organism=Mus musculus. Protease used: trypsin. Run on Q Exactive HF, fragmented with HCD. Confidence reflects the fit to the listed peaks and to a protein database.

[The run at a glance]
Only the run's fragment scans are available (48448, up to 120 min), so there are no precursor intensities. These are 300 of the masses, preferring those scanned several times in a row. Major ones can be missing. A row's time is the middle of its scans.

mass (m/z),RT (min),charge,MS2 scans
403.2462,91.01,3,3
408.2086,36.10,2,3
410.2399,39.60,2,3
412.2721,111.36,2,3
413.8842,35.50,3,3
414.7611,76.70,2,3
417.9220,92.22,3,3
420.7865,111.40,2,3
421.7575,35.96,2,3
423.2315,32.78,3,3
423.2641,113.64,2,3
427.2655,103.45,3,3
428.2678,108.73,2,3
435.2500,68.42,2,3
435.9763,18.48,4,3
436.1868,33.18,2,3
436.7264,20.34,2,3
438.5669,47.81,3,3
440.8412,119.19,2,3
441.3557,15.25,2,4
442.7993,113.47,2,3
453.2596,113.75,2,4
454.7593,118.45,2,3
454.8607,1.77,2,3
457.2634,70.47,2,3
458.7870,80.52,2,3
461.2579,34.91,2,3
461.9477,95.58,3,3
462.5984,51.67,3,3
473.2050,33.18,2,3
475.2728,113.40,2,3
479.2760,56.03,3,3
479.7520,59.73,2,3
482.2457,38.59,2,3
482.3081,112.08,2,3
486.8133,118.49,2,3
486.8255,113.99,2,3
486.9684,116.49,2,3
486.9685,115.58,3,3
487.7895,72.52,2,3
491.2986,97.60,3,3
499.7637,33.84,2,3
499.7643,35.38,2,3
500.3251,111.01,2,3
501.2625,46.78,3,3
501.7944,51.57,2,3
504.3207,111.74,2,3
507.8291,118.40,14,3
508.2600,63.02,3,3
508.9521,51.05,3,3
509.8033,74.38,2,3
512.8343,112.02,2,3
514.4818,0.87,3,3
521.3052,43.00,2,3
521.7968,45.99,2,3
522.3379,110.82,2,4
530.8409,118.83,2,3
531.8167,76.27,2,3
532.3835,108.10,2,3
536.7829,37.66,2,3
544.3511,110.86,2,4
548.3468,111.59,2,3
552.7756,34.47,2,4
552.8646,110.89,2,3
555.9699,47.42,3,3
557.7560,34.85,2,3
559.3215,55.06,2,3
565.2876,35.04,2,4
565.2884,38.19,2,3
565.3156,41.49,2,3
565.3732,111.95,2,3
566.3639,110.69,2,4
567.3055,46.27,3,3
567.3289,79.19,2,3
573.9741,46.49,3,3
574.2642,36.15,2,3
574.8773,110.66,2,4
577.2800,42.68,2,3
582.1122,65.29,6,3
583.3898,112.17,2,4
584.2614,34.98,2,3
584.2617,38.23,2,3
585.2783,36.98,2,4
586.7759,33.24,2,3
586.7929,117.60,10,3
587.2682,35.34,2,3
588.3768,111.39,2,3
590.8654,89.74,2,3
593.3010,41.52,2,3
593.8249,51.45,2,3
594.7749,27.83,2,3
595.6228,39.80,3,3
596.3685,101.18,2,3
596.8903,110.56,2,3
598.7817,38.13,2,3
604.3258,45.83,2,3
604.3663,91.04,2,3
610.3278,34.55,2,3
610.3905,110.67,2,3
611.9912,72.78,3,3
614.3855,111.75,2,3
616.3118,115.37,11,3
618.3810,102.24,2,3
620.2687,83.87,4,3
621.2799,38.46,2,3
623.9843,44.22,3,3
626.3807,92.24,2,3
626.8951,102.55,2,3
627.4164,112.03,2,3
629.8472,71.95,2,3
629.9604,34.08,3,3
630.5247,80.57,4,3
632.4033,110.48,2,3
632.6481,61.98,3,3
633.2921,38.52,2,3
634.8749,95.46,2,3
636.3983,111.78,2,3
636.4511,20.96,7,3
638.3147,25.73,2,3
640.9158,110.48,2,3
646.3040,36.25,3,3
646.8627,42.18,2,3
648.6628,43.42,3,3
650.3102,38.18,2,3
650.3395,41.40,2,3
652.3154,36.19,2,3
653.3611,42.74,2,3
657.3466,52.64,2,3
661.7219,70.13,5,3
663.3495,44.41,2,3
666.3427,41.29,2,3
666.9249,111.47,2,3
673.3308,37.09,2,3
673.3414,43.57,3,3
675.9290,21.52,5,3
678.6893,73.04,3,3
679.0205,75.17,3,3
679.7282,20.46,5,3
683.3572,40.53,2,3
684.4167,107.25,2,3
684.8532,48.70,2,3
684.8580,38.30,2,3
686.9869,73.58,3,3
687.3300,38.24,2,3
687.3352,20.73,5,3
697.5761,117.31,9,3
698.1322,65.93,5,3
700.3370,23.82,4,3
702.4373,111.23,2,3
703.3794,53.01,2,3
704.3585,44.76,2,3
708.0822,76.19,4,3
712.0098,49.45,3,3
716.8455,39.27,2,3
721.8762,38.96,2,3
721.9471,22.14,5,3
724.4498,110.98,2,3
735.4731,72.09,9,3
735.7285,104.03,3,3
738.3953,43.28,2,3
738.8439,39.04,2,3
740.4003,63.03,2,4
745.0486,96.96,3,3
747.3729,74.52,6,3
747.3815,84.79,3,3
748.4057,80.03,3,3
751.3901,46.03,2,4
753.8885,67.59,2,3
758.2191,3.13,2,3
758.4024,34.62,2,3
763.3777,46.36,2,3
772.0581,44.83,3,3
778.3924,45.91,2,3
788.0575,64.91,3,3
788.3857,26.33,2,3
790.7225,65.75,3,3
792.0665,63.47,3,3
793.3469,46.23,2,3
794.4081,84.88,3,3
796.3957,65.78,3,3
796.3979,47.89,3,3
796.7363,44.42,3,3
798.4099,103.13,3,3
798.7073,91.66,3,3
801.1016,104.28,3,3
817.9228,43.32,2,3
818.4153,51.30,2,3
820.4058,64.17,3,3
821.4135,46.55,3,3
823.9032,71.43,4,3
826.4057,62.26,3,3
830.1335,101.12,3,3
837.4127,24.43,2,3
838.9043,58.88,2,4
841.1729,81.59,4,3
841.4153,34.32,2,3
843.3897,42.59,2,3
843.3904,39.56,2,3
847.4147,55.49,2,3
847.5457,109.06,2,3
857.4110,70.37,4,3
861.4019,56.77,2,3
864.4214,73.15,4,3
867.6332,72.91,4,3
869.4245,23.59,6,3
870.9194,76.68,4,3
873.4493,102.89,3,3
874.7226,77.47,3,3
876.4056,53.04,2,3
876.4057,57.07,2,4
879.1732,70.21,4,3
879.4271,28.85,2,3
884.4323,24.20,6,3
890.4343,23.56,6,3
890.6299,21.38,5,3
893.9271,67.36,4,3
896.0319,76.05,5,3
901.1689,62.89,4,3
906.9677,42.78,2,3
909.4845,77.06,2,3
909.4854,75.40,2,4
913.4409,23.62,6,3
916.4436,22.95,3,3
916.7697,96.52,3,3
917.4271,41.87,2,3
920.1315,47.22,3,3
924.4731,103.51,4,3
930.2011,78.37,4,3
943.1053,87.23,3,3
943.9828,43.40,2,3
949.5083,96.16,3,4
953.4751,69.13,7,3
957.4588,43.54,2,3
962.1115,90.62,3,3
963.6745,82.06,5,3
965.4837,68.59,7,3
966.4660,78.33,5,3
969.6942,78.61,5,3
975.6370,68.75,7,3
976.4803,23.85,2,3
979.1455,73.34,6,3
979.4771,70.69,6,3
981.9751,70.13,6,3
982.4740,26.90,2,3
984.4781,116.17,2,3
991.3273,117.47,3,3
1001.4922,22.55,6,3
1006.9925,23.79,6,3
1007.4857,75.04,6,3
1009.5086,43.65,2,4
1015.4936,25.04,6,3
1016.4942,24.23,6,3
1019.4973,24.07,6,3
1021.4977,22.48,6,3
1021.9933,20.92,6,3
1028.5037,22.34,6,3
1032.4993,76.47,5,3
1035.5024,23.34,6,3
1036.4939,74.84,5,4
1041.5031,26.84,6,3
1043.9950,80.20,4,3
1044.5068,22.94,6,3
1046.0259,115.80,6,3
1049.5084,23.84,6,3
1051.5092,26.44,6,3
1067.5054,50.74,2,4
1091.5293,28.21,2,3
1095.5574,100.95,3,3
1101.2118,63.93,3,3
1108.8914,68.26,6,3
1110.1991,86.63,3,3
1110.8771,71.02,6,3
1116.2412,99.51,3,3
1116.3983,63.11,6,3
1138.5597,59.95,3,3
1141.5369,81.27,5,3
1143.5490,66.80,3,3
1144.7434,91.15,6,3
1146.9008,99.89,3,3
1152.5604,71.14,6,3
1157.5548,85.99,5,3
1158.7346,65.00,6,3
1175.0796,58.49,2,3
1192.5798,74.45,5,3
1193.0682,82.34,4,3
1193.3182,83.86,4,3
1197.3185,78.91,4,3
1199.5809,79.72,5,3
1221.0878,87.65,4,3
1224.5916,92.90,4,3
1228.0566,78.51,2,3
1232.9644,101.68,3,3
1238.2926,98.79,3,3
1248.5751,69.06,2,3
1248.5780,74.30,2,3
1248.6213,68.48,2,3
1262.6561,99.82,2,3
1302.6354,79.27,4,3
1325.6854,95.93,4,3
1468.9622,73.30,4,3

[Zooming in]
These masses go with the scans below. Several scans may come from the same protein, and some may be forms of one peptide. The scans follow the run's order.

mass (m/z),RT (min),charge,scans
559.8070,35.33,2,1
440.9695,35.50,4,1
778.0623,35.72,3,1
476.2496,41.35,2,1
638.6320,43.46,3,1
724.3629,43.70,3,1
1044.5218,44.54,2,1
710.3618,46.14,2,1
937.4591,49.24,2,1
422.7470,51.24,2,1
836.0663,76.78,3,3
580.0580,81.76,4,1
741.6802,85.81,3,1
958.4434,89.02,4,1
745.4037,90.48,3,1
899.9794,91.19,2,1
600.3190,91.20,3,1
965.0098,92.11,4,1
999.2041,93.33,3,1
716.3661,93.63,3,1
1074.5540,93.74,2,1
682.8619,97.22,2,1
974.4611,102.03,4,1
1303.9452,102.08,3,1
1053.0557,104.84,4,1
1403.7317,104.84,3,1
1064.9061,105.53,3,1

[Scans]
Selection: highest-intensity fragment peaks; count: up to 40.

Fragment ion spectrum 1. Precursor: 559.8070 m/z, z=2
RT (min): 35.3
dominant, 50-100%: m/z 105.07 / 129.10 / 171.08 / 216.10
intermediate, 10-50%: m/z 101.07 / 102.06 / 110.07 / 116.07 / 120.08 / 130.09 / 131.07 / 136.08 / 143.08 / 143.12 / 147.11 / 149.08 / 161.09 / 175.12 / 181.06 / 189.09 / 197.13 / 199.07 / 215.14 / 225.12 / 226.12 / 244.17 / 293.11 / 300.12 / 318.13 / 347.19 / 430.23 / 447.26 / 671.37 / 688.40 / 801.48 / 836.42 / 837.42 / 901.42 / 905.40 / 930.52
Peak assignments: [(147.11, "y1"), (447.26, "y4"), (688.40, "y6"), (801.48, "y7"), (930.52, "y8"), (189.09, "b2"), (318.13, "b3"), (129.10, "y1-H2O"), (130.09, "y1-NH3"), (430.23, "y4-NH3"), (671.37, "y6-NH3"), (171.08, "b2-H2O"), (300.12, "b3-H2O"), (161.09, "a2"), (101.07, "imm(Q)"), (102.06, "imm(E)")]
Rank 1: STELQISNVK
Confidence in the match: almost certain

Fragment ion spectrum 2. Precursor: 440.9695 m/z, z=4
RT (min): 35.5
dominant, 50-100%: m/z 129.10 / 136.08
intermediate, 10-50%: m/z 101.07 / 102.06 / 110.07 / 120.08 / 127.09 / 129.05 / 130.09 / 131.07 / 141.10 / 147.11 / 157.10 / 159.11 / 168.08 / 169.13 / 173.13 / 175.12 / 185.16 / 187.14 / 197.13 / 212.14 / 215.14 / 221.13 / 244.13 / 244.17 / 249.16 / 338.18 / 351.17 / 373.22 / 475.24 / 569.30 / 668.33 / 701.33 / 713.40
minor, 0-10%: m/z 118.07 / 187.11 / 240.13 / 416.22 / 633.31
Peak assignments: [(175.12, "y1"), (338.18, "y2"), (475.24, "y3"), (701.33, "y5"), (351.17, "y5++"), (244.13, "b2"), (102.06, "imm(E)"), (110.07, "imm(H)"), (136.08, "imm(Y)")]
Rank 1: KDPVNETLYPEHYR
Confidence in the match: highly likely

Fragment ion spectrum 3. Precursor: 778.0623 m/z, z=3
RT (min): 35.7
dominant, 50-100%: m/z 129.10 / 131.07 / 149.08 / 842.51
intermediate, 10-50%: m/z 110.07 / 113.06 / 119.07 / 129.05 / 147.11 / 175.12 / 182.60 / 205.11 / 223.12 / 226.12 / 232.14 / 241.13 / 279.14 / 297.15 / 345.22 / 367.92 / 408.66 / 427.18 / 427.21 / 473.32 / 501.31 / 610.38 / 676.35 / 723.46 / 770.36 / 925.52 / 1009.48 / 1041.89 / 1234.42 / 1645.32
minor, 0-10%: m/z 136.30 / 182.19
Peak assignments: no assignments
Rank 1: none found

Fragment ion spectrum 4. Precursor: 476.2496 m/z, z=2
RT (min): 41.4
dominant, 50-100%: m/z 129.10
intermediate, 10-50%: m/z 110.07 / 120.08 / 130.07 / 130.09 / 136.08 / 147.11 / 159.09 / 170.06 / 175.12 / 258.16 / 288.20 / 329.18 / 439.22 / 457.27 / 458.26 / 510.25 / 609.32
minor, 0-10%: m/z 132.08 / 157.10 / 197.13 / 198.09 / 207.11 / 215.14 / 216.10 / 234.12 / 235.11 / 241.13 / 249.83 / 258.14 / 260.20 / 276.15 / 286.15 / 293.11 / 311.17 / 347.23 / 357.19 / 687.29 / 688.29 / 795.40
Peak assignments: [(147.11, "y1"), (276.15, "y2"), (439.22, "y3"), (510.25, "y4"), (609.32, "y5"), (795.40, "y6"), (157.10, "b2"), (130.09, "y1-NH3"), (258.14, "y2-H2O"), (129.10, "a2"), (207.11, "internal AY-CO"), (235.11, "internal AY"), (258.16, "internal VW-CO"), (286.15, "internal VW"), (293.11, "internal YE"), (357.19, "internal WVA"), (136.08, "imm(Y)"), (159.09, "imm(W)")]
Rank 1: GVWVAYEK
Confidence in the match: almost certain

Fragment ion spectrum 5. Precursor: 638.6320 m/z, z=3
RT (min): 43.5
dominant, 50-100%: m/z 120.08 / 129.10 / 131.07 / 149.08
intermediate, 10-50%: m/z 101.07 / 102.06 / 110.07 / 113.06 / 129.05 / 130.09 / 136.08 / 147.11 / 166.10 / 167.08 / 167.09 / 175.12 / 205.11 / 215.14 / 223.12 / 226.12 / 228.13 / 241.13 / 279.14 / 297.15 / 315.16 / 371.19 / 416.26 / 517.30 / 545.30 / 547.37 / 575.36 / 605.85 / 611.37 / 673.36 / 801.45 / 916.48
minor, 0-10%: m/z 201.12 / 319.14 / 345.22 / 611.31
Peak assignments: [(175.12, "y1"), (345.22, "y3"), (416.26, "y4"), (545.30, "y5"), (673.36, "y6"), (801.45, "y7"), (916.48, "y8"), (371.19, "internal EAVA"), (101.07, "imm(Q)"), (102.06, "imm(E)"), (110.07, "imm(H)"), (120.08, "imm(F)")]
Rank 1: [Gln->pyro-Glu]-QMVQEFDHDKQEAVAR
Confidence in the match: highly likely

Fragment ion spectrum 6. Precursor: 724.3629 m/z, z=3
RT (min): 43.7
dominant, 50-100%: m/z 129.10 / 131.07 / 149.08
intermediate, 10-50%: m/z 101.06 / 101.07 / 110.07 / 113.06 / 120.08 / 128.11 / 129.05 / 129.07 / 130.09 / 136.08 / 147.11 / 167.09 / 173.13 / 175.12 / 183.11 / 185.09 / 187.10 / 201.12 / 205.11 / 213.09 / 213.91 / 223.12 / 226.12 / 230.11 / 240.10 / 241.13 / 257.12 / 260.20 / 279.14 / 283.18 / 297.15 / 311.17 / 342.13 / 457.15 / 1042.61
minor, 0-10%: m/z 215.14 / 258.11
Peak assignments: [(147.11, "y1"), (260.20, "y2"), (1042.61, "y9"), (201.12, "b2"), (129.10, "y1-H2O"), (130.09, "y1-NH3"), (183.11, "b2-H2O"), (311.17, "b3-H2O"), (173.13, "a2"), (101.07, "imm(Q)")]
Rank 1: VTQQESPDEDPSKDELILK
Confidence in the match: about even

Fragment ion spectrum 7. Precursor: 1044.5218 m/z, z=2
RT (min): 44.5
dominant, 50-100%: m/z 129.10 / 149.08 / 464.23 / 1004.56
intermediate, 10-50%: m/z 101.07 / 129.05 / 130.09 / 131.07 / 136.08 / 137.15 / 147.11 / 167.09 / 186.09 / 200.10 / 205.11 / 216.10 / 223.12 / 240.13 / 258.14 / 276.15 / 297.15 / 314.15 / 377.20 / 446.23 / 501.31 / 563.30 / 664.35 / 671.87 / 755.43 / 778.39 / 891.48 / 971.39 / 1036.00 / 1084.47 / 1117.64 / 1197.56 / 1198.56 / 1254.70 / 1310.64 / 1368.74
Peak assignments: [(147.11, "y1"), (276.15, "y2"), (377.20, "y3"), (464.23, "y4"), (563.30, "y5"), (664.35, "y6"), (778.39, "y7"), (891.48, "y8"), (1004.56, "y9"), (1117.64, "y10"), (1254.70, "y11"), (1368.74, "y12"), (186.09, "b3"), (314.15, "b4"), (971.39, "b9"), (1084.47, "b10"), (1197.56, "b11"), (1310.64, "b12"), (129.10, "y1-H2O"), (130.09, "y1-NH3"), (258.14, "y2-H2O"), (446.23, "y4-H2O"), (1036.00, "p-NH3++"), (200.10, "internal AQ"), (216.10, "internal NT"), (101.07, "imm(Q)"), (136.08, "imm(Y)"), (1198.56, "b11 isotope")]
Rank 1: GGAQYDQNHIILNTVSTEK
Confidence in the match: almost certain

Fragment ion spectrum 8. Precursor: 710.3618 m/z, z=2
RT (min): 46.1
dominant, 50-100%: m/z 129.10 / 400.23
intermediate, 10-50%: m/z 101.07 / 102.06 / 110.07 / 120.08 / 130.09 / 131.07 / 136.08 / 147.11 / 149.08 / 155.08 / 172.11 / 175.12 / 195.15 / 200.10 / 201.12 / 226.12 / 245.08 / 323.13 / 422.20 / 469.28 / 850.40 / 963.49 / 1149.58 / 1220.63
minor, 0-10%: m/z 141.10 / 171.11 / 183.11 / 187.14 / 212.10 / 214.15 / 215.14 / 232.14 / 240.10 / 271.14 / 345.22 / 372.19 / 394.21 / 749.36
Peak assignments: [(175.12, "y1"), (400.23, "y3"), (749.36, "y6"), (850.40, "y7"), (963.49, "y8"), (1149.58, "y10"), (1220.63, "y11"), (200.10, "b2"), (271.14, "b3"), (101.07, "a1"), (172.11, "a2"), (120.08, "imm(F)")]
Rank 1: QAASVITFSDPQR
Confidence in the match: almost certain

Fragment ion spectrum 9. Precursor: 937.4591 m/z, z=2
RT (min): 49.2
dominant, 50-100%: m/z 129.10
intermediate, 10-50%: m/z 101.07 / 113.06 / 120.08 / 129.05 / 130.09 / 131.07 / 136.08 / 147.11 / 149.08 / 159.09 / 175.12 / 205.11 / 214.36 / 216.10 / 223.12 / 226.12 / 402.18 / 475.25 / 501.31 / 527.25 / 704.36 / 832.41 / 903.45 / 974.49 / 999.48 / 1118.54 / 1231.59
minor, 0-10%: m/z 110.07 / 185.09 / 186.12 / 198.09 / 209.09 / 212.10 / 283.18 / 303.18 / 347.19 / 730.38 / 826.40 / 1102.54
Peak assignments: [(147.11, "y1"), (347.19, "y3"), (475.25, "y4"), (704.36, "y6"), (832.41, "y8"), (903.45, "y9"), (974.49, "y10"), (1102.54, "y11"), (1231.59, "y12"), (216.10, "b2"), (402.18, "b3"), (129.10, "y1-H2O"), (130.09, "y1-NH3"), (198.09, "b2-H2O"), (101.07, "a1"), (159.09, "imm(W)")]
Rank 1: QSWLQEQAAGATQQAEK
Confidence in the match: almost certain

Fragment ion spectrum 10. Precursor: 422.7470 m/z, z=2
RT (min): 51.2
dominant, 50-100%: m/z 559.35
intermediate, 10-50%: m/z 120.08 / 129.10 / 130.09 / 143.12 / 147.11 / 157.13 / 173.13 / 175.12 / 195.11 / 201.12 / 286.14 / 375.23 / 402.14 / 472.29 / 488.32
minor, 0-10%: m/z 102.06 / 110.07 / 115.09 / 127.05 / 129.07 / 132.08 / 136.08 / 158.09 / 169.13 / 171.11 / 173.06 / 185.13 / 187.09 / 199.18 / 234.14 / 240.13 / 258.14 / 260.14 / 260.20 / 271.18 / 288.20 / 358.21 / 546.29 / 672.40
Peak assignments: [(175.12, "y1"), (288.20, "y2"), (375.23, "y3"), (488.32, "y4"), (559.35, "y5"), (173.06, "b2"), (286.14, "b3"), (158.09, "y1-NH3"), (271.18, "y2-NH3"), (358.21, "y3-NH3"), (258.14, "a3"), (143.12, "internal GL-CO"), (157.13, "internal LA-CO"), (171.11, "internal GL"), (173.13, "internal LS-CO"), (185.13, "internal LA"), (201.12, "internal LS")]
Rank 1: DGLALSLR
Confidence in the match: almost certain

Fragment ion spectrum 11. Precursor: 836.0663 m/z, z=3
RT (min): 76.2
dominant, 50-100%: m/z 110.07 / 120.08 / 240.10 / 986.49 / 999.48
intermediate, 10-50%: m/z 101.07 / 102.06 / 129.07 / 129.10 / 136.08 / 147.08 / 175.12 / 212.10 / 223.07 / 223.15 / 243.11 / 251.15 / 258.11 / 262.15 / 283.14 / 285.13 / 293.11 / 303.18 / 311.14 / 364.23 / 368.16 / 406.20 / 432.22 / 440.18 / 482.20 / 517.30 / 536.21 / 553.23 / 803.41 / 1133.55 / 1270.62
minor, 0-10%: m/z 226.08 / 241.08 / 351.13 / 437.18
Peak assignments: [(175.12, "y1"), (303.18, "y2"), (432.22, "y3"), (986.49, "y8"), (1133.55, "y9"), (1270.62, "y10"), (258.11, "b2"), (240.10, "b2-H2O"), (241.08, "b2-NH3"), (368.16, "b3-H2O"), (482.20, "b4-H2O"), (553.23, "b5-H2O"), (102.06, "a1"), (212.10, "internal PN"), (223.15, "internal LH-CO"), (243.11, "internal QN"), (251.15, "internal LH"), (283.14, "internal FY-CO"), (285.13, "internal HF"), (293.11, "internal YE"), (311.14, "internal FY"), (364.23, "internal ILH"), (406.20, "internal YEI"), (440.18, "internal FYE"), (101.07, "imm(Q)"), (110.07, "imm(H)"), (120.08, "imm(F)"), (136.08, "imm(Y)")]
Rank 1: EQQNAFYEILHFPNLTEEQR
Confidence in the match: about even

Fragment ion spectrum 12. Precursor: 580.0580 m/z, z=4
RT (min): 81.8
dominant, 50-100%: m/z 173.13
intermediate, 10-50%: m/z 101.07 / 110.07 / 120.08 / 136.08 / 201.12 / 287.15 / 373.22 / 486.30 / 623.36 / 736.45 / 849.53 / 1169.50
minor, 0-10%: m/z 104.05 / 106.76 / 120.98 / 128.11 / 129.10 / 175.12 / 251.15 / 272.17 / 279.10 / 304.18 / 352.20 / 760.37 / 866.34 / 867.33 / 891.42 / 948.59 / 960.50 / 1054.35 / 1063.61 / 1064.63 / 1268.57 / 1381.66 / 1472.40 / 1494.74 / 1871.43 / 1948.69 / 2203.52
Peak assignments: [(175.12, "y1"), (272.17, "y2"), (373.22, "y3"), (486.30, "y4"), (623.36, "y5"), (736.45, "y6"), (849.53, "y7"), (948.59, "y8"), (1063.61, "y9"), (201.12, "b2"), (960.50, "b8"), (173.13, "a2"), (251.15, "internal IH"), (279.10, "internal YD"), (304.18, "internal FR"), (352.20, "internal HLT"), (104.05, "imm(M)"), (110.07, "imm(H)"), (120.08, "imm(F)"), (136.08, "imm(Y)")]
Rank 1: TVFRPPFDMYDVLIHLTPR
Confidence in the match: almost certain

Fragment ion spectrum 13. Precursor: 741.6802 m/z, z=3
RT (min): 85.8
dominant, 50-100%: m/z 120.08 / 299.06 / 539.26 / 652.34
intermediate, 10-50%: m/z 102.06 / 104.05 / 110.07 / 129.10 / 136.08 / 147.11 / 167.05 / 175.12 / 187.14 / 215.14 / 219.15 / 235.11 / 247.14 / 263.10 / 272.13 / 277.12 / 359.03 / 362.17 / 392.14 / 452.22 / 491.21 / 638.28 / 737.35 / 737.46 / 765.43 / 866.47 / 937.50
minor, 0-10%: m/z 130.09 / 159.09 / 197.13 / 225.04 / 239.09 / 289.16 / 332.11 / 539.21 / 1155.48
Peak assignments: [(175.12, "y1"), (289.16, "y2"), (452.22, "y3"), (539.26, "y4"), (652.34, "y5"), (765.43, "y6"), (866.47, "y7"), (937.50, "y8"), (247.14, "b2"), (362.17, "b3"), (638.28, "b5"), (737.35, "b6"), (1155.48, "b10"), (272.13, "y2-NH3"), (219.15, "a2"), (187.14, "internal TL-CO"), (197.13, "internal TL-H2O"), (215.14, "internal TL"), (235.11, "internal FD-CO"), (263.10, "internal FD"), (277.12, "internal FE"), (332.11, "internal SED"), (392.14, "internal DFE"), (491.21, "internal DFEV"), (539.21, "internal FDFE"), (102.06, "imm(E)"), (104.05, "imm(M)"), (120.08, "imm(F)"), (136.08, "imm(Y)")]
Rank 1: VFDFEVSSEDMATLLSYNR
Confidence in the match: almost certain

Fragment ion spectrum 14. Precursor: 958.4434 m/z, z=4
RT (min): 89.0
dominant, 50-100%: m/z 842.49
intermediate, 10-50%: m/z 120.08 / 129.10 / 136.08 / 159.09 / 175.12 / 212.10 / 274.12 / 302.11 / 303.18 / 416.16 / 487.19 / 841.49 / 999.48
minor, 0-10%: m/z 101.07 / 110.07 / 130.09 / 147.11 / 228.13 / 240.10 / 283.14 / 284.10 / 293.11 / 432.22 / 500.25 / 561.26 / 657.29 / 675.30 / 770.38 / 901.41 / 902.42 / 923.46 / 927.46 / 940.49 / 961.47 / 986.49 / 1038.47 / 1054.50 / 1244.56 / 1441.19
Peak assignments: [(147.11, "y1"), (657.29, "y5"), (770.38, "y6"), (901.41, "y7"), (1038.47, "y8"), (1441.19, "y25++"), (302.11, "b2"), (416.16, "b3"), (487.19, "b4"), (129.10, "y1-H2O"), (130.09, "y1-NH3"), (284.10, "b2-H2O"), (274.12, "a2"), (101.07, "imm(Q)"), (110.07, "imm(H)"), (120.08, "imm(F)"), (136.08, "imm(Y)"), (159.09, "imm(W)")]
Rank 1: DWNAWGGYN[Deamidated]GELQSLRPILSDFSNAHMIMYSEK
Confidence in the match: more likely than not
Alternative assignments: DWNAWGGYNGELQSLRPILSDFSN[Deamidated]AHMIMYSEK - less likely

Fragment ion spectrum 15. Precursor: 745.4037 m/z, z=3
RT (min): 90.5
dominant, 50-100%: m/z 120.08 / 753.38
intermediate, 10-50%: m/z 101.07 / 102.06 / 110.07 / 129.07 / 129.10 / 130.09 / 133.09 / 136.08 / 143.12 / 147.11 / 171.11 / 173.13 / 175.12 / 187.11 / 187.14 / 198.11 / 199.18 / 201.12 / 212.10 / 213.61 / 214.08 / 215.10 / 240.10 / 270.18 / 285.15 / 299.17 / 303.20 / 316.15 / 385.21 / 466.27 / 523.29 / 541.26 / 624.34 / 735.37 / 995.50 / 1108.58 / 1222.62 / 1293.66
Peak assignments: [(147.11, "y1"), (303.20, "y3"), (466.27, "y4"), (523.29, "y5"), (624.34, "y6"), (753.38, "y7"), (995.50, "y8"), (1108.58, "y9"), (1222.62, "y10"), (1293.66, "y11"), (129.10, "y1-H2O"), (130.09, "y1-NH3"), (735.37, "y7-H2O"), (214.08, "b3-H2O"), (541.26, "b6-H2O"), (143.12, "internal LG-CO"), (171.11, "internal LG"), (173.13, "internal SI-CO"), (187.11, "internal DV-CO"), (201.12, "internal SI"), (215.10, "internal DV"), (270.18, "internal VLG"), (285.15, "internal VAN"), (299.17, "internal ANL"), (316.15, "internal SID"), (385.21, "internal DVLG"), (102.06, "imm(E)"), (136.08, "imm(Y)")]
Rank 1: GSSIDVLGIVANLK[GG]ETGYGVK
Confidence in the match: highly likely

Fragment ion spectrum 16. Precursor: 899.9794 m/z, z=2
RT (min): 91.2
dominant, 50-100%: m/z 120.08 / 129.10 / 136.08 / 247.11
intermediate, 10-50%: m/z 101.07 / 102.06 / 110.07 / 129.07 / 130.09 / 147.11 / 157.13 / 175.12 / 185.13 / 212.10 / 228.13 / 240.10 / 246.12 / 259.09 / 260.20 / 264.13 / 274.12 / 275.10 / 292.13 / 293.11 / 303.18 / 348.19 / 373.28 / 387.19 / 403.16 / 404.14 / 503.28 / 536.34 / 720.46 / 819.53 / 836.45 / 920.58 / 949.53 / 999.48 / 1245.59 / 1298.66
Peak assignments: [(147.11, "y1"), (260.20, "y2"), (373.28, "y3"), (536.34, "y4"), (720.46, "y6"), (819.53, "y7"), (920.58, "y8"), (292.13, "b2"), (129.10, "y1-H2O"), (130.09, "y1-NH3"), (274.12, "b2-H2O"), (275.10, "b2-NH3"), (403.16, "b3-H2O"), (404.14, "b3-NH3"), (1245.59, "b11-H2O"), (101.07, "a1"), (264.13, "a2"), (157.13, "internal LA-CO"), (185.13, "internal LA"), (259.09, "internal EE"), (293.11, "internal YE"), (348.19, "internal LAY"), (102.06, "imm(E)"), (136.08, "imm(Y)")]
Rank 1: QYEEDTLTVLAYLLK
Confidence in the match: almost certain

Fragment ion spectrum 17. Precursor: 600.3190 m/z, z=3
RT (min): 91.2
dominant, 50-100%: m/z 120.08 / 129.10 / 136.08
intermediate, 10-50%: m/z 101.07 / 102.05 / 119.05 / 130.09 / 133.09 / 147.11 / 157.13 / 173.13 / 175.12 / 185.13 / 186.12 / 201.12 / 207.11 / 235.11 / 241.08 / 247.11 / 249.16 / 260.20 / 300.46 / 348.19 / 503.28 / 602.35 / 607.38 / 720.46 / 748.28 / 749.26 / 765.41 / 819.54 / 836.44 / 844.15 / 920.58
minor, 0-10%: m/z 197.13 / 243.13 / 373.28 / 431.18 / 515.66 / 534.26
The same neutral mass as scan 16, in a different charge state and at about the same time. Shared peaks include that scan's y1, y2, y3, y6, y7 and y8.
Peak assignments: [(147.11, "y1"), (260.20, "y2"), (373.28, "y3"), (607.38, "y5"), (720.46, "y6"), (819.54, "y7"), (920.58, "y8"), (503.28, "y13+++"), (129.10, "y1-H2O"), (130.09, "y1-NH3"), (748.28, "b6-H2O"), (749.26, "b6-NH3"), (101.07, "a1"), (348.19, "internal LAY"), (102.05, "imm(E)"), (136.08, "imm(Y)")]
Rank 1: QYEEDTLTVLAYLLK
Confidence in the match: almost certain

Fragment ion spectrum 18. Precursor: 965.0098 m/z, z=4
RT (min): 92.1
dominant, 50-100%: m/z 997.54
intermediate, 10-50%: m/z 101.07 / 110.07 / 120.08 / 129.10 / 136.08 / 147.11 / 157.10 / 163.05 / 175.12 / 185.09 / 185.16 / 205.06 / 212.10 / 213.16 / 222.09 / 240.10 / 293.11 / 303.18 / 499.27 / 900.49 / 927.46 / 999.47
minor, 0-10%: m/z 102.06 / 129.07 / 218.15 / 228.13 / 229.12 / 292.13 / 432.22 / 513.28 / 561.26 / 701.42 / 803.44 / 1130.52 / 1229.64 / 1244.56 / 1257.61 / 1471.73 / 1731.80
Peak assignments: [(175.12, "y1"), (803.44, "y7"), (900.49, "y8"), (997.54, "y9"), (499.27, "y9++"), (213.16, "b2"), (701.42, "b6"), (185.16, "a2"), (157.10, "internal PS-CO"), (185.09, "internal PS"), (212.10, "internal NP"), (228.13, "internal IN"), (229.12, "internal VE"), (293.11, "internal YE"), (101.07, "imm(Q)"), (102.06, "imm(E)"), (120.08, "imm(F)"), (136.08, "imm(Y)")]
Rank 1: IVVEFLQNNPDAVYEDLINKIETTVPPSTINVNR picked at isotope +2
Confidence in the match: about even
Alternative assignments: IVVEFLQN[Deamidated]NPDAVYEDLINKIETTVPPSTINVNR picked at isotope +1 - less likely; IVVEFLQNN[Deamidated]PDAVYEDLINKIETTVPPSTINVNR picked at isotope +1 - less likely; IVVEFLQNNPDAVYEDLIN[Deamidated]KIETTVPPSTINVNR picked at isotope +1 - less likely

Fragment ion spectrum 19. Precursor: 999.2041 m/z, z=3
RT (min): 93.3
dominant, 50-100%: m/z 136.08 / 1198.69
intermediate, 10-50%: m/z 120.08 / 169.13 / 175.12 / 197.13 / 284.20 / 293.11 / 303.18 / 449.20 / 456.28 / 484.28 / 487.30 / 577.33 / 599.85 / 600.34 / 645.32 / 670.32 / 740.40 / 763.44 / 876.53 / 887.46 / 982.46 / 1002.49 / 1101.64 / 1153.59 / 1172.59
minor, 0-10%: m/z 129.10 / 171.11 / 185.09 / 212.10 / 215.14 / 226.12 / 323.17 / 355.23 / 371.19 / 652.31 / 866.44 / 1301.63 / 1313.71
Peak assignments: [(175.12, "y1"), (487.30, "y4"), (763.44, "y6"), (876.53, "y7"), (1101.64, "y9"), (1198.69, "y10"), (599.85, "y10++"), (1313.71, "y11"), (171.11, "b2"), (284.20, "b3"), (355.23, "b4"), (484.28, "b5"), (1153.59, "b12"), (456.28, "a5"), (169.13, "internal PV-CO"), (185.09, "internal PS"), (197.13, "internal PV"), (226.12, "internal PQ"), (323.17, "internal PPQ"), (449.20, "internal LGYD"), (645.32, "internal PVLGYD"), (136.08, "imm(Y)")]
Rank 1: GLLAEPGPSSLMPVLGYDPPQLYLAQLR
Confidence in the match: highly likely
Another precursor seems to contribute: TLSSSTQASIEIDSLYEGIDFYTSITR/3 at m/z 999.82, with b2 215.14, y5 577.33, y7 887.46, y8 1002.49, y10 1172.59, y11 1301.63

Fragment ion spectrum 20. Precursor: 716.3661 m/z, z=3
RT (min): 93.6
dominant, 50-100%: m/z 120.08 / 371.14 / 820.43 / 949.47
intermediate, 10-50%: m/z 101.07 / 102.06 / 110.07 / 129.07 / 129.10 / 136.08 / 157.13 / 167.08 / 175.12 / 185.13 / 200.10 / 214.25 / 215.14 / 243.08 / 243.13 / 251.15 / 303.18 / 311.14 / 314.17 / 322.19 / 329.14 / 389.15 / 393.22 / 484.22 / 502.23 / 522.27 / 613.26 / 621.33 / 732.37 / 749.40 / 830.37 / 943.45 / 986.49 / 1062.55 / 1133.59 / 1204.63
Peak assignments: [(175.12, "y1"), (322.19, "y2"), (393.22, "y3"), (522.27, "y4"), (621.33, "y5"), (749.40, "y6"), (820.43, "y7"), (949.47, "y8"), (1062.55, "y9"), (1133.59, "y10"), (1204.63, "y11"), (389.15, "b3"), (502.23, "b4"), (830.37, "b7"), (943.45, "b8"), (732.37, "y6-NH3"), (243.08, "b2-H2O"), (371.14, "b3-H2O"), (484.22, "b4-H2O"), (613.26, "b5-H2O"), (102.06, "a1"), (157.13, "internal IA-CO"), (185.13, "internal IA"), (200.10, "internal AQ"), (215.14, "internal LE-CO"), (243.13, "internal LE"), (311.14, "internal EAQ-H2O"), (314.17, "internal LEA"), (329.14, "internal EAQ"), (101.07, "imm(Q)"), (120.08, "imm(F)")]
Rank 1: EMQLEAQIAALEAQVEAFR
Confidence in the match: almost certain

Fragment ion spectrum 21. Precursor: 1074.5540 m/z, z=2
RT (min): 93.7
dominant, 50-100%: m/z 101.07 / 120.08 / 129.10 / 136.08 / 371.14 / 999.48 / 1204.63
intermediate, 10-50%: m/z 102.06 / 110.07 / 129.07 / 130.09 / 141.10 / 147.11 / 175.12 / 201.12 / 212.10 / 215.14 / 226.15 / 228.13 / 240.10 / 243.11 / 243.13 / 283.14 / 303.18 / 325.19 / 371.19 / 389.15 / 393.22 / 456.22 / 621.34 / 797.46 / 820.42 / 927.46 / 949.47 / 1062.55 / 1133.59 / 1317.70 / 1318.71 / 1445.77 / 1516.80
Peak assignments: [(175.12, "y1"), (393.22, "y3"), (621.34, "y5"), (820.42, "y7"), (949.47, "y8"), (1062.55, "y9"), (1133.59, "y10"), (1204.63, "y11"), (1317.70, "y12"), (1445.77, "y13"), (1516.80, "y14"), (389.15, "b3"), (371.14, "b3-H2O"), (102.06, "a1"), (215.14, "internal LE-CO"), (228.13, "internal QV"), (243.13, "internal LE"), (371.19, "internal QLE"), (101.07, "imm(Q)"), (120.08, "imm(F)"), (1318.71, "y12 isotope")]
Rank 1: EMQLEAQIAALEAQVEAFR picked at isotope +1
Confidence in the match: almost certain

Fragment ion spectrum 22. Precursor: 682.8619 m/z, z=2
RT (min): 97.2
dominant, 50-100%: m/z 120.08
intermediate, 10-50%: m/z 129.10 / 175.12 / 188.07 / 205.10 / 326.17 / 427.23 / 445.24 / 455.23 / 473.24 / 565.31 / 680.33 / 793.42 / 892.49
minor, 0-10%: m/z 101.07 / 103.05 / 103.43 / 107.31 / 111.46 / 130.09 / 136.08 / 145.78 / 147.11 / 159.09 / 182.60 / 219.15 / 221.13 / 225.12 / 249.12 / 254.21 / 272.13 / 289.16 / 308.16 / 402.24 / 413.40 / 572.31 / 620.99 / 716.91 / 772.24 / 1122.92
Peak assignments: [(175.12, "y1"), (289.16, "y2"), (402.24, "y3"), (565.31, "y4"), (680.33, "y5"), (793.42, "y6"), (892.49, "y7"), (225.12, "b2"), (326.17, "b3"), (473.24, "b4"), (572.31, "b5"), (272.13, "y2-NH3"), (308.16, "b3-H2O"), (455.23, "b4-H2O"), (445.24, "a4"), (221.13, "internal TF-CO"), (249.12, "internal TF"), (101.07, "imm(Q)"), (120.08, "imm(F)"), (136.08, "imm(Y)")]
Rank 1: [Gln->pyro-Glu]-QLTFVLDYINR
Confidence in the match: almost certain

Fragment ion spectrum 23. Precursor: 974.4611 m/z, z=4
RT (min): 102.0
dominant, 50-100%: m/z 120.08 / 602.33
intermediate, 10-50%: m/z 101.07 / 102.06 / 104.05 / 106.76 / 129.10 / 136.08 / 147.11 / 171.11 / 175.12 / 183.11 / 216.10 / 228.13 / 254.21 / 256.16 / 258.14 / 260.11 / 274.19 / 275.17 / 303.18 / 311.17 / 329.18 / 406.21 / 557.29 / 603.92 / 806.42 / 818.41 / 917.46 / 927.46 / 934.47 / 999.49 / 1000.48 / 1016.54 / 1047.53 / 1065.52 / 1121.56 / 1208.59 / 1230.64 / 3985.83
Peak assignments: [(147.11, "y1"), (275.17, "y2"), (406.21, "y3"), (602.33, "y5"), (806.42, "y7"), (934.47, "y8"), (1065.52, "y9"), (329.18, "b3"), (557.29, "b5"), (1047.53, "b9"), (129.10, "y1-H2O"), (258.14, "y2-NH3"), (917.46, "y8-NH3"), (183.11, "b2-H2O"), (311.17, "b3-H2O"), (171.11, "internal GL"), (216.10, "internal SQ"), (228.13, "internal LN"), (260.11, "internal MQ"), (101.07, "imm(Q)"), (102.06, "imm(E)"), (104.05, "imm(M)"), (120.08, "imm(F)"), (136.08, "imm(Y)")]
Rank 1: ISQIDLFTEPEGLGLLNSYFDDTEEMQGFPVMQK picked at isotope +3
Confidence in the match: about even
Alternative assignments: ISQIDLFTEPEGLGLLN[Deamidated]SYFDDTEEMQGFPVMQK picked at isotope +2 - about even

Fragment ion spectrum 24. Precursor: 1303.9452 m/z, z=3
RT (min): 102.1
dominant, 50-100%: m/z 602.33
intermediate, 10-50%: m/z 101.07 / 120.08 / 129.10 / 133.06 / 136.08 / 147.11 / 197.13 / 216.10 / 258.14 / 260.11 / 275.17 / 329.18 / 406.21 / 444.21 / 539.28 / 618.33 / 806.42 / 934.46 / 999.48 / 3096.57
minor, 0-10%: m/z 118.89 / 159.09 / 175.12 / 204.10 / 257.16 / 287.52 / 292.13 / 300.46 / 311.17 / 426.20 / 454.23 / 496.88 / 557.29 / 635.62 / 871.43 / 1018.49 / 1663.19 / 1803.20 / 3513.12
Peak assignments: [(147.11, "y1"), (275.17, "y2"), (406.21, "y3"), (602.33, "y5"), (806.42, "y7"), (329.18, "b3"), (557.29, "b5"), (129.10, "y1-H2O"), (257.16, "y2-H2O"), (258.14, "y2-NH3"), (311.17, "b3-H2O"), (539.28, "b5-H2O"), (197.13, "internal PV"), (216.10, "internal SQ"), (260.11, "internal MQ"), (444.21, "internal SQID"), (454.23, "internal PEGLG"), (101.07, "imm(Q)"), (120.08, "imm(F)"), (136.08, "imm(Y)")]
Rank 1: ISQIDLFTEPEGLGLLNSYFDDTEEM[Oxidation]QGFPVMQK picked at isotope +2
Confidence in the match: about even
Alternative assignments: ISQIDLFTEPEGLGLLN[Deamidated]SYFDDTEEM[Oxidation]QGFPVMQK picked at isotope +1 - less likely

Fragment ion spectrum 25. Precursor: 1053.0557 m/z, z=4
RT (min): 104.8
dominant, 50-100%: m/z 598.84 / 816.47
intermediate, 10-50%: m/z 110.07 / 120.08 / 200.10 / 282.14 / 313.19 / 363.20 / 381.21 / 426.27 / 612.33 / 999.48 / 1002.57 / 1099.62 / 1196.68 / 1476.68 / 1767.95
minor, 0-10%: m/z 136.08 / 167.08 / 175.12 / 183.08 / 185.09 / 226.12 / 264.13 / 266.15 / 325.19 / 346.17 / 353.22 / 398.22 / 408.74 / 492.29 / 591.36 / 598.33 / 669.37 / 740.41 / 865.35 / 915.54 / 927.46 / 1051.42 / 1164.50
Peak assignments: [(175.12, "y1"), (492.29, "y4"), (591.36, "y5"), (816.47, "y7"), (408.74, "y7++"), (915.54, "y8"), (1002.57, "y9"), (1099.62, "y10"), (1196.68, "y11"), (598.84, "y11++"), (1767.95, "y16"), (200.10, "b2"), (313.19, "b3"), (426.27, "b4"), (612.33, "b6"), (1476.68, "b14"), (183.08, "b2-NH3"), (167.08, "internal PS-H2O"), (185.09, "internal PS"), (226.12, "internal PQ"), (264.13, "internal PPS-H2O"), (282.14, "internal PPS"), (325.19, "internal VPQ"), (346.17, "internal PFT"), (381.21, "internal PPSV"), (398.22, "internal FLH"), (110.07, "imm(H)"), (120.08, "imm(F)")]
Rank 1: AQLLGEGFTDESLDLLAASLFLHPEPFTPPSVPQVGFLR
Confidence in the match: highly likely

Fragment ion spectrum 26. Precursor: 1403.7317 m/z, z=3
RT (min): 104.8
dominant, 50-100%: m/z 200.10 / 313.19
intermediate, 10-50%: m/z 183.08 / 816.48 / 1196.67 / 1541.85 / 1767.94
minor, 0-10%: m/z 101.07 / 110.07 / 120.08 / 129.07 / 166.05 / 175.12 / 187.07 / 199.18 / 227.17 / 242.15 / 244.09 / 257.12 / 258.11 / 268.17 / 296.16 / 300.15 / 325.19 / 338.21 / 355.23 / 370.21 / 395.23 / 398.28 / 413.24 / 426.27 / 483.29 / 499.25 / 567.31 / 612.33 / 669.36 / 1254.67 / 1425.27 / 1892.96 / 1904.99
The same neutral mass as scan 25, in a different charge state and at about the same time. Shared peaks include that scan's b2, b3, b4, b6, y1, y7, y11 and y16.
Peak assignments: [(175.12, "y1"), (816.48, "y7"), (1196.67, "y11"), (1541.85, "y14"), (1767.94, "y16"), (1904.99, "y17"), (200.10, "b2"), (313.19, "b3"), (426.27, "b4"), (483.29, "b5"), (612.33, "b6"), (669.36, "b7"), (183.08, "b2-NH3"), (296.16, "b3-NH3"), (398.28, "a4"), (187.07, "internal GE"), (199.18, "internal LL-CO"), (227.17, "internal LL"), (242.15, "internal QL"), (244.09, "internal GEG"), (300.15, "internal LGE"), (325.19, "internal VPQ"), (355.23, "internal QLL"), (413.24, "internal LLGE"), (101.07, "imm(Q)"), (110.07, "imm(H)"), (120.08, "imm(F)")]
Rank 1: AQLLGEGFTDESLDLLAASLFLHPEPFTPPSVPQVGFLR
Confidence in the match: highly likely

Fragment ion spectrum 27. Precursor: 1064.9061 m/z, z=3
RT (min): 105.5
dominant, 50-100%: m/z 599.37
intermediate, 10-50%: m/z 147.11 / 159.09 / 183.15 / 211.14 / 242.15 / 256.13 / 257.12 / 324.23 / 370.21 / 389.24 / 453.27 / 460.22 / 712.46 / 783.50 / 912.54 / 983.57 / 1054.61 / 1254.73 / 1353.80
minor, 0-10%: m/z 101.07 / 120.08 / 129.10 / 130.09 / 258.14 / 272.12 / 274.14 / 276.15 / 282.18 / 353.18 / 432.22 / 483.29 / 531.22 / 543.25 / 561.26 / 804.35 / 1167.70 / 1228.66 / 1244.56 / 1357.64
Peak assignments: [(147.11, "y1"), (276.15, "y2"), (389.24, "y3"), (599.37, "y5"), (712.46, "y6"), (783.50, "y7"), (912.54, "y8"), (983.57, "y9"), (1054.61, "y10"), (1167.70, "y11"), (1254.73, "y12"), (1353.80, "y13"), (274.14, "b3"), (460.22, "b4"), (561.26, "b5"), (804.35, "b7"), (1244.56, "b12"), (1357.64, "b13"), (129.10, "y1-H2O"), (130.09, "y1-NH3"), (258.14, "y2-H2O"), (256.13, "b3-H2O"), (543.25, "b5-H2O"), (432.22, "a4"), (183.15, "internal LP-CO"), (211.14, "internal LP"), (242.15, "internal QI"), (257.12, "internal QQ"), (272.12, "internal AAE"), (282.18, "internal ALP"), (324.23, "internal LPI"), (370.21, "internal LQQ"), (453.27, "internal PILE"), (483.29, "internal QILQ"), (531.22, "internal WTQD"), (101.07, "imm(Q)"), (159.09, "imm(W)")]
Rank 1: SSVWTQDGPSAQILQQLVSLAAEALPILEK
Confidence in the match: almost certain

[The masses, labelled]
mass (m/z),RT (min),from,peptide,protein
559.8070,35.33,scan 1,STELQISNVK,Nvl
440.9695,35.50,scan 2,KDPVNETLYPEHYR,Dnmt1
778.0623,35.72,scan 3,unknown,-
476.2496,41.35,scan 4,GVWVAYEK,Crybg1
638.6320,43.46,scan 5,[Gln->pyro-Glu]-QMVQEFDHDKQEAVAR,Cep152
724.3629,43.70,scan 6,VTQQESPDEDPSKDELILK (uncertain),"Cep152, if the peptide is right"
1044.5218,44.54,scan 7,GGAQYDQNHIILNTVSTEK,Crybg1
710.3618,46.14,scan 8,QAASVITFSDPQR,Cep152
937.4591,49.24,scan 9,QSWLQEQAAGATQQAEK,Cep152
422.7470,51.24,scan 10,DGLALSLR,Cep152
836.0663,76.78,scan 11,EQQNAFYEILHFPNLTEEQR (only a guess),-
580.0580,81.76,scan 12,TVFRPPFDMYDVLIHLTPR,Nol6
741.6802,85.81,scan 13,VFDFEVSSEDMATLLSYNR,Akr1b1
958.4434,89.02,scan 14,DWNAWGGYN[Deamidated]GELQSLRPILSDFSNAHMIMYSEK (uncertain),"Crybg1, if the peptide is right"
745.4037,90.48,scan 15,GSSIDVLGIVANLK[GG]ETGYGVK,Crybg1
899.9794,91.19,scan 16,QYEEDTLTVLAYLLK,Cep152
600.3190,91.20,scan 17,QYEEDTLTVLAYLLK,Cep152
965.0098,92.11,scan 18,IVVEFLQNNPDAVYEDLINKIETTVPPSTINVNR picked at isotope +2 (only a guess),"Dnmt1, if the peptide is right"
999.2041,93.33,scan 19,GLLAEPGPSSLMPVLGYDPPQLYLAQLR,Nol6
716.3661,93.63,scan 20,EMQLEAQIAALEAQVEAFR,Cep152
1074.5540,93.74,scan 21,EMQLEAQIAALEAQVEAFR picked at isotope +1,Cep152
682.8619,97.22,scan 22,[Gln->pyro-Glu]-QLTFVLDYINR,Wdr75
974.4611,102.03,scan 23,ISQIDLFTEPEGLGLLNSYFDDTEEMQGFPVMQK picked at isotope +3 (uncertain),Crybg1
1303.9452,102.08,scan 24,ISQIDLFTEPEGLGLLNSYFDDTEEM[Oxidation]QGFPVMQK picked at isotope +2 (only a guess),"Crybg1, if the peptide is right"
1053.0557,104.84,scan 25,AQLLGEGFTDESLDLLAASLFLHPEPFTPPSVPQVGFLR,Nol6
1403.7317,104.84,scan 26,AQLLGEGFTDESLDLLAASLFLHPEPFTPPSVPQVGFLR,Nol6
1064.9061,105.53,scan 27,SSVWTQDGPSAQILQQLVSLAAEALPILEK,Nol6

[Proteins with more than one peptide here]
- Scans 4, 7, 15 and 23: 4 peptides of Crystallin beta-gamma domain containing 1 (Crybg1, A0A0G2JG52). These scans cover residues 1466-1499, 1615-1622, 1677-1697 and 2037-2055 of its 2065 residues. Scans 14 and 24 may belong here too.
- Scans 5, 8, 9, 10, 16, 17, 20 and 21: 6 peptides of Centrosomal protein of 152 kDa (Cep152, A2AUM9). These scans cover residues 147-159, 271-278, 291-309, 645-660, 776-792 and 1071-1085 of its 1736 residues. Scan 6 may belong here too.
- Scans 12, 19, 25, 26 and 27: 4 peptides of Nucleolar protein 6 (Nol6, Q8R5K4). These scans cover residues 870-908, 963-992, 1005-1023 and 1042-1069 of its 1152 residues.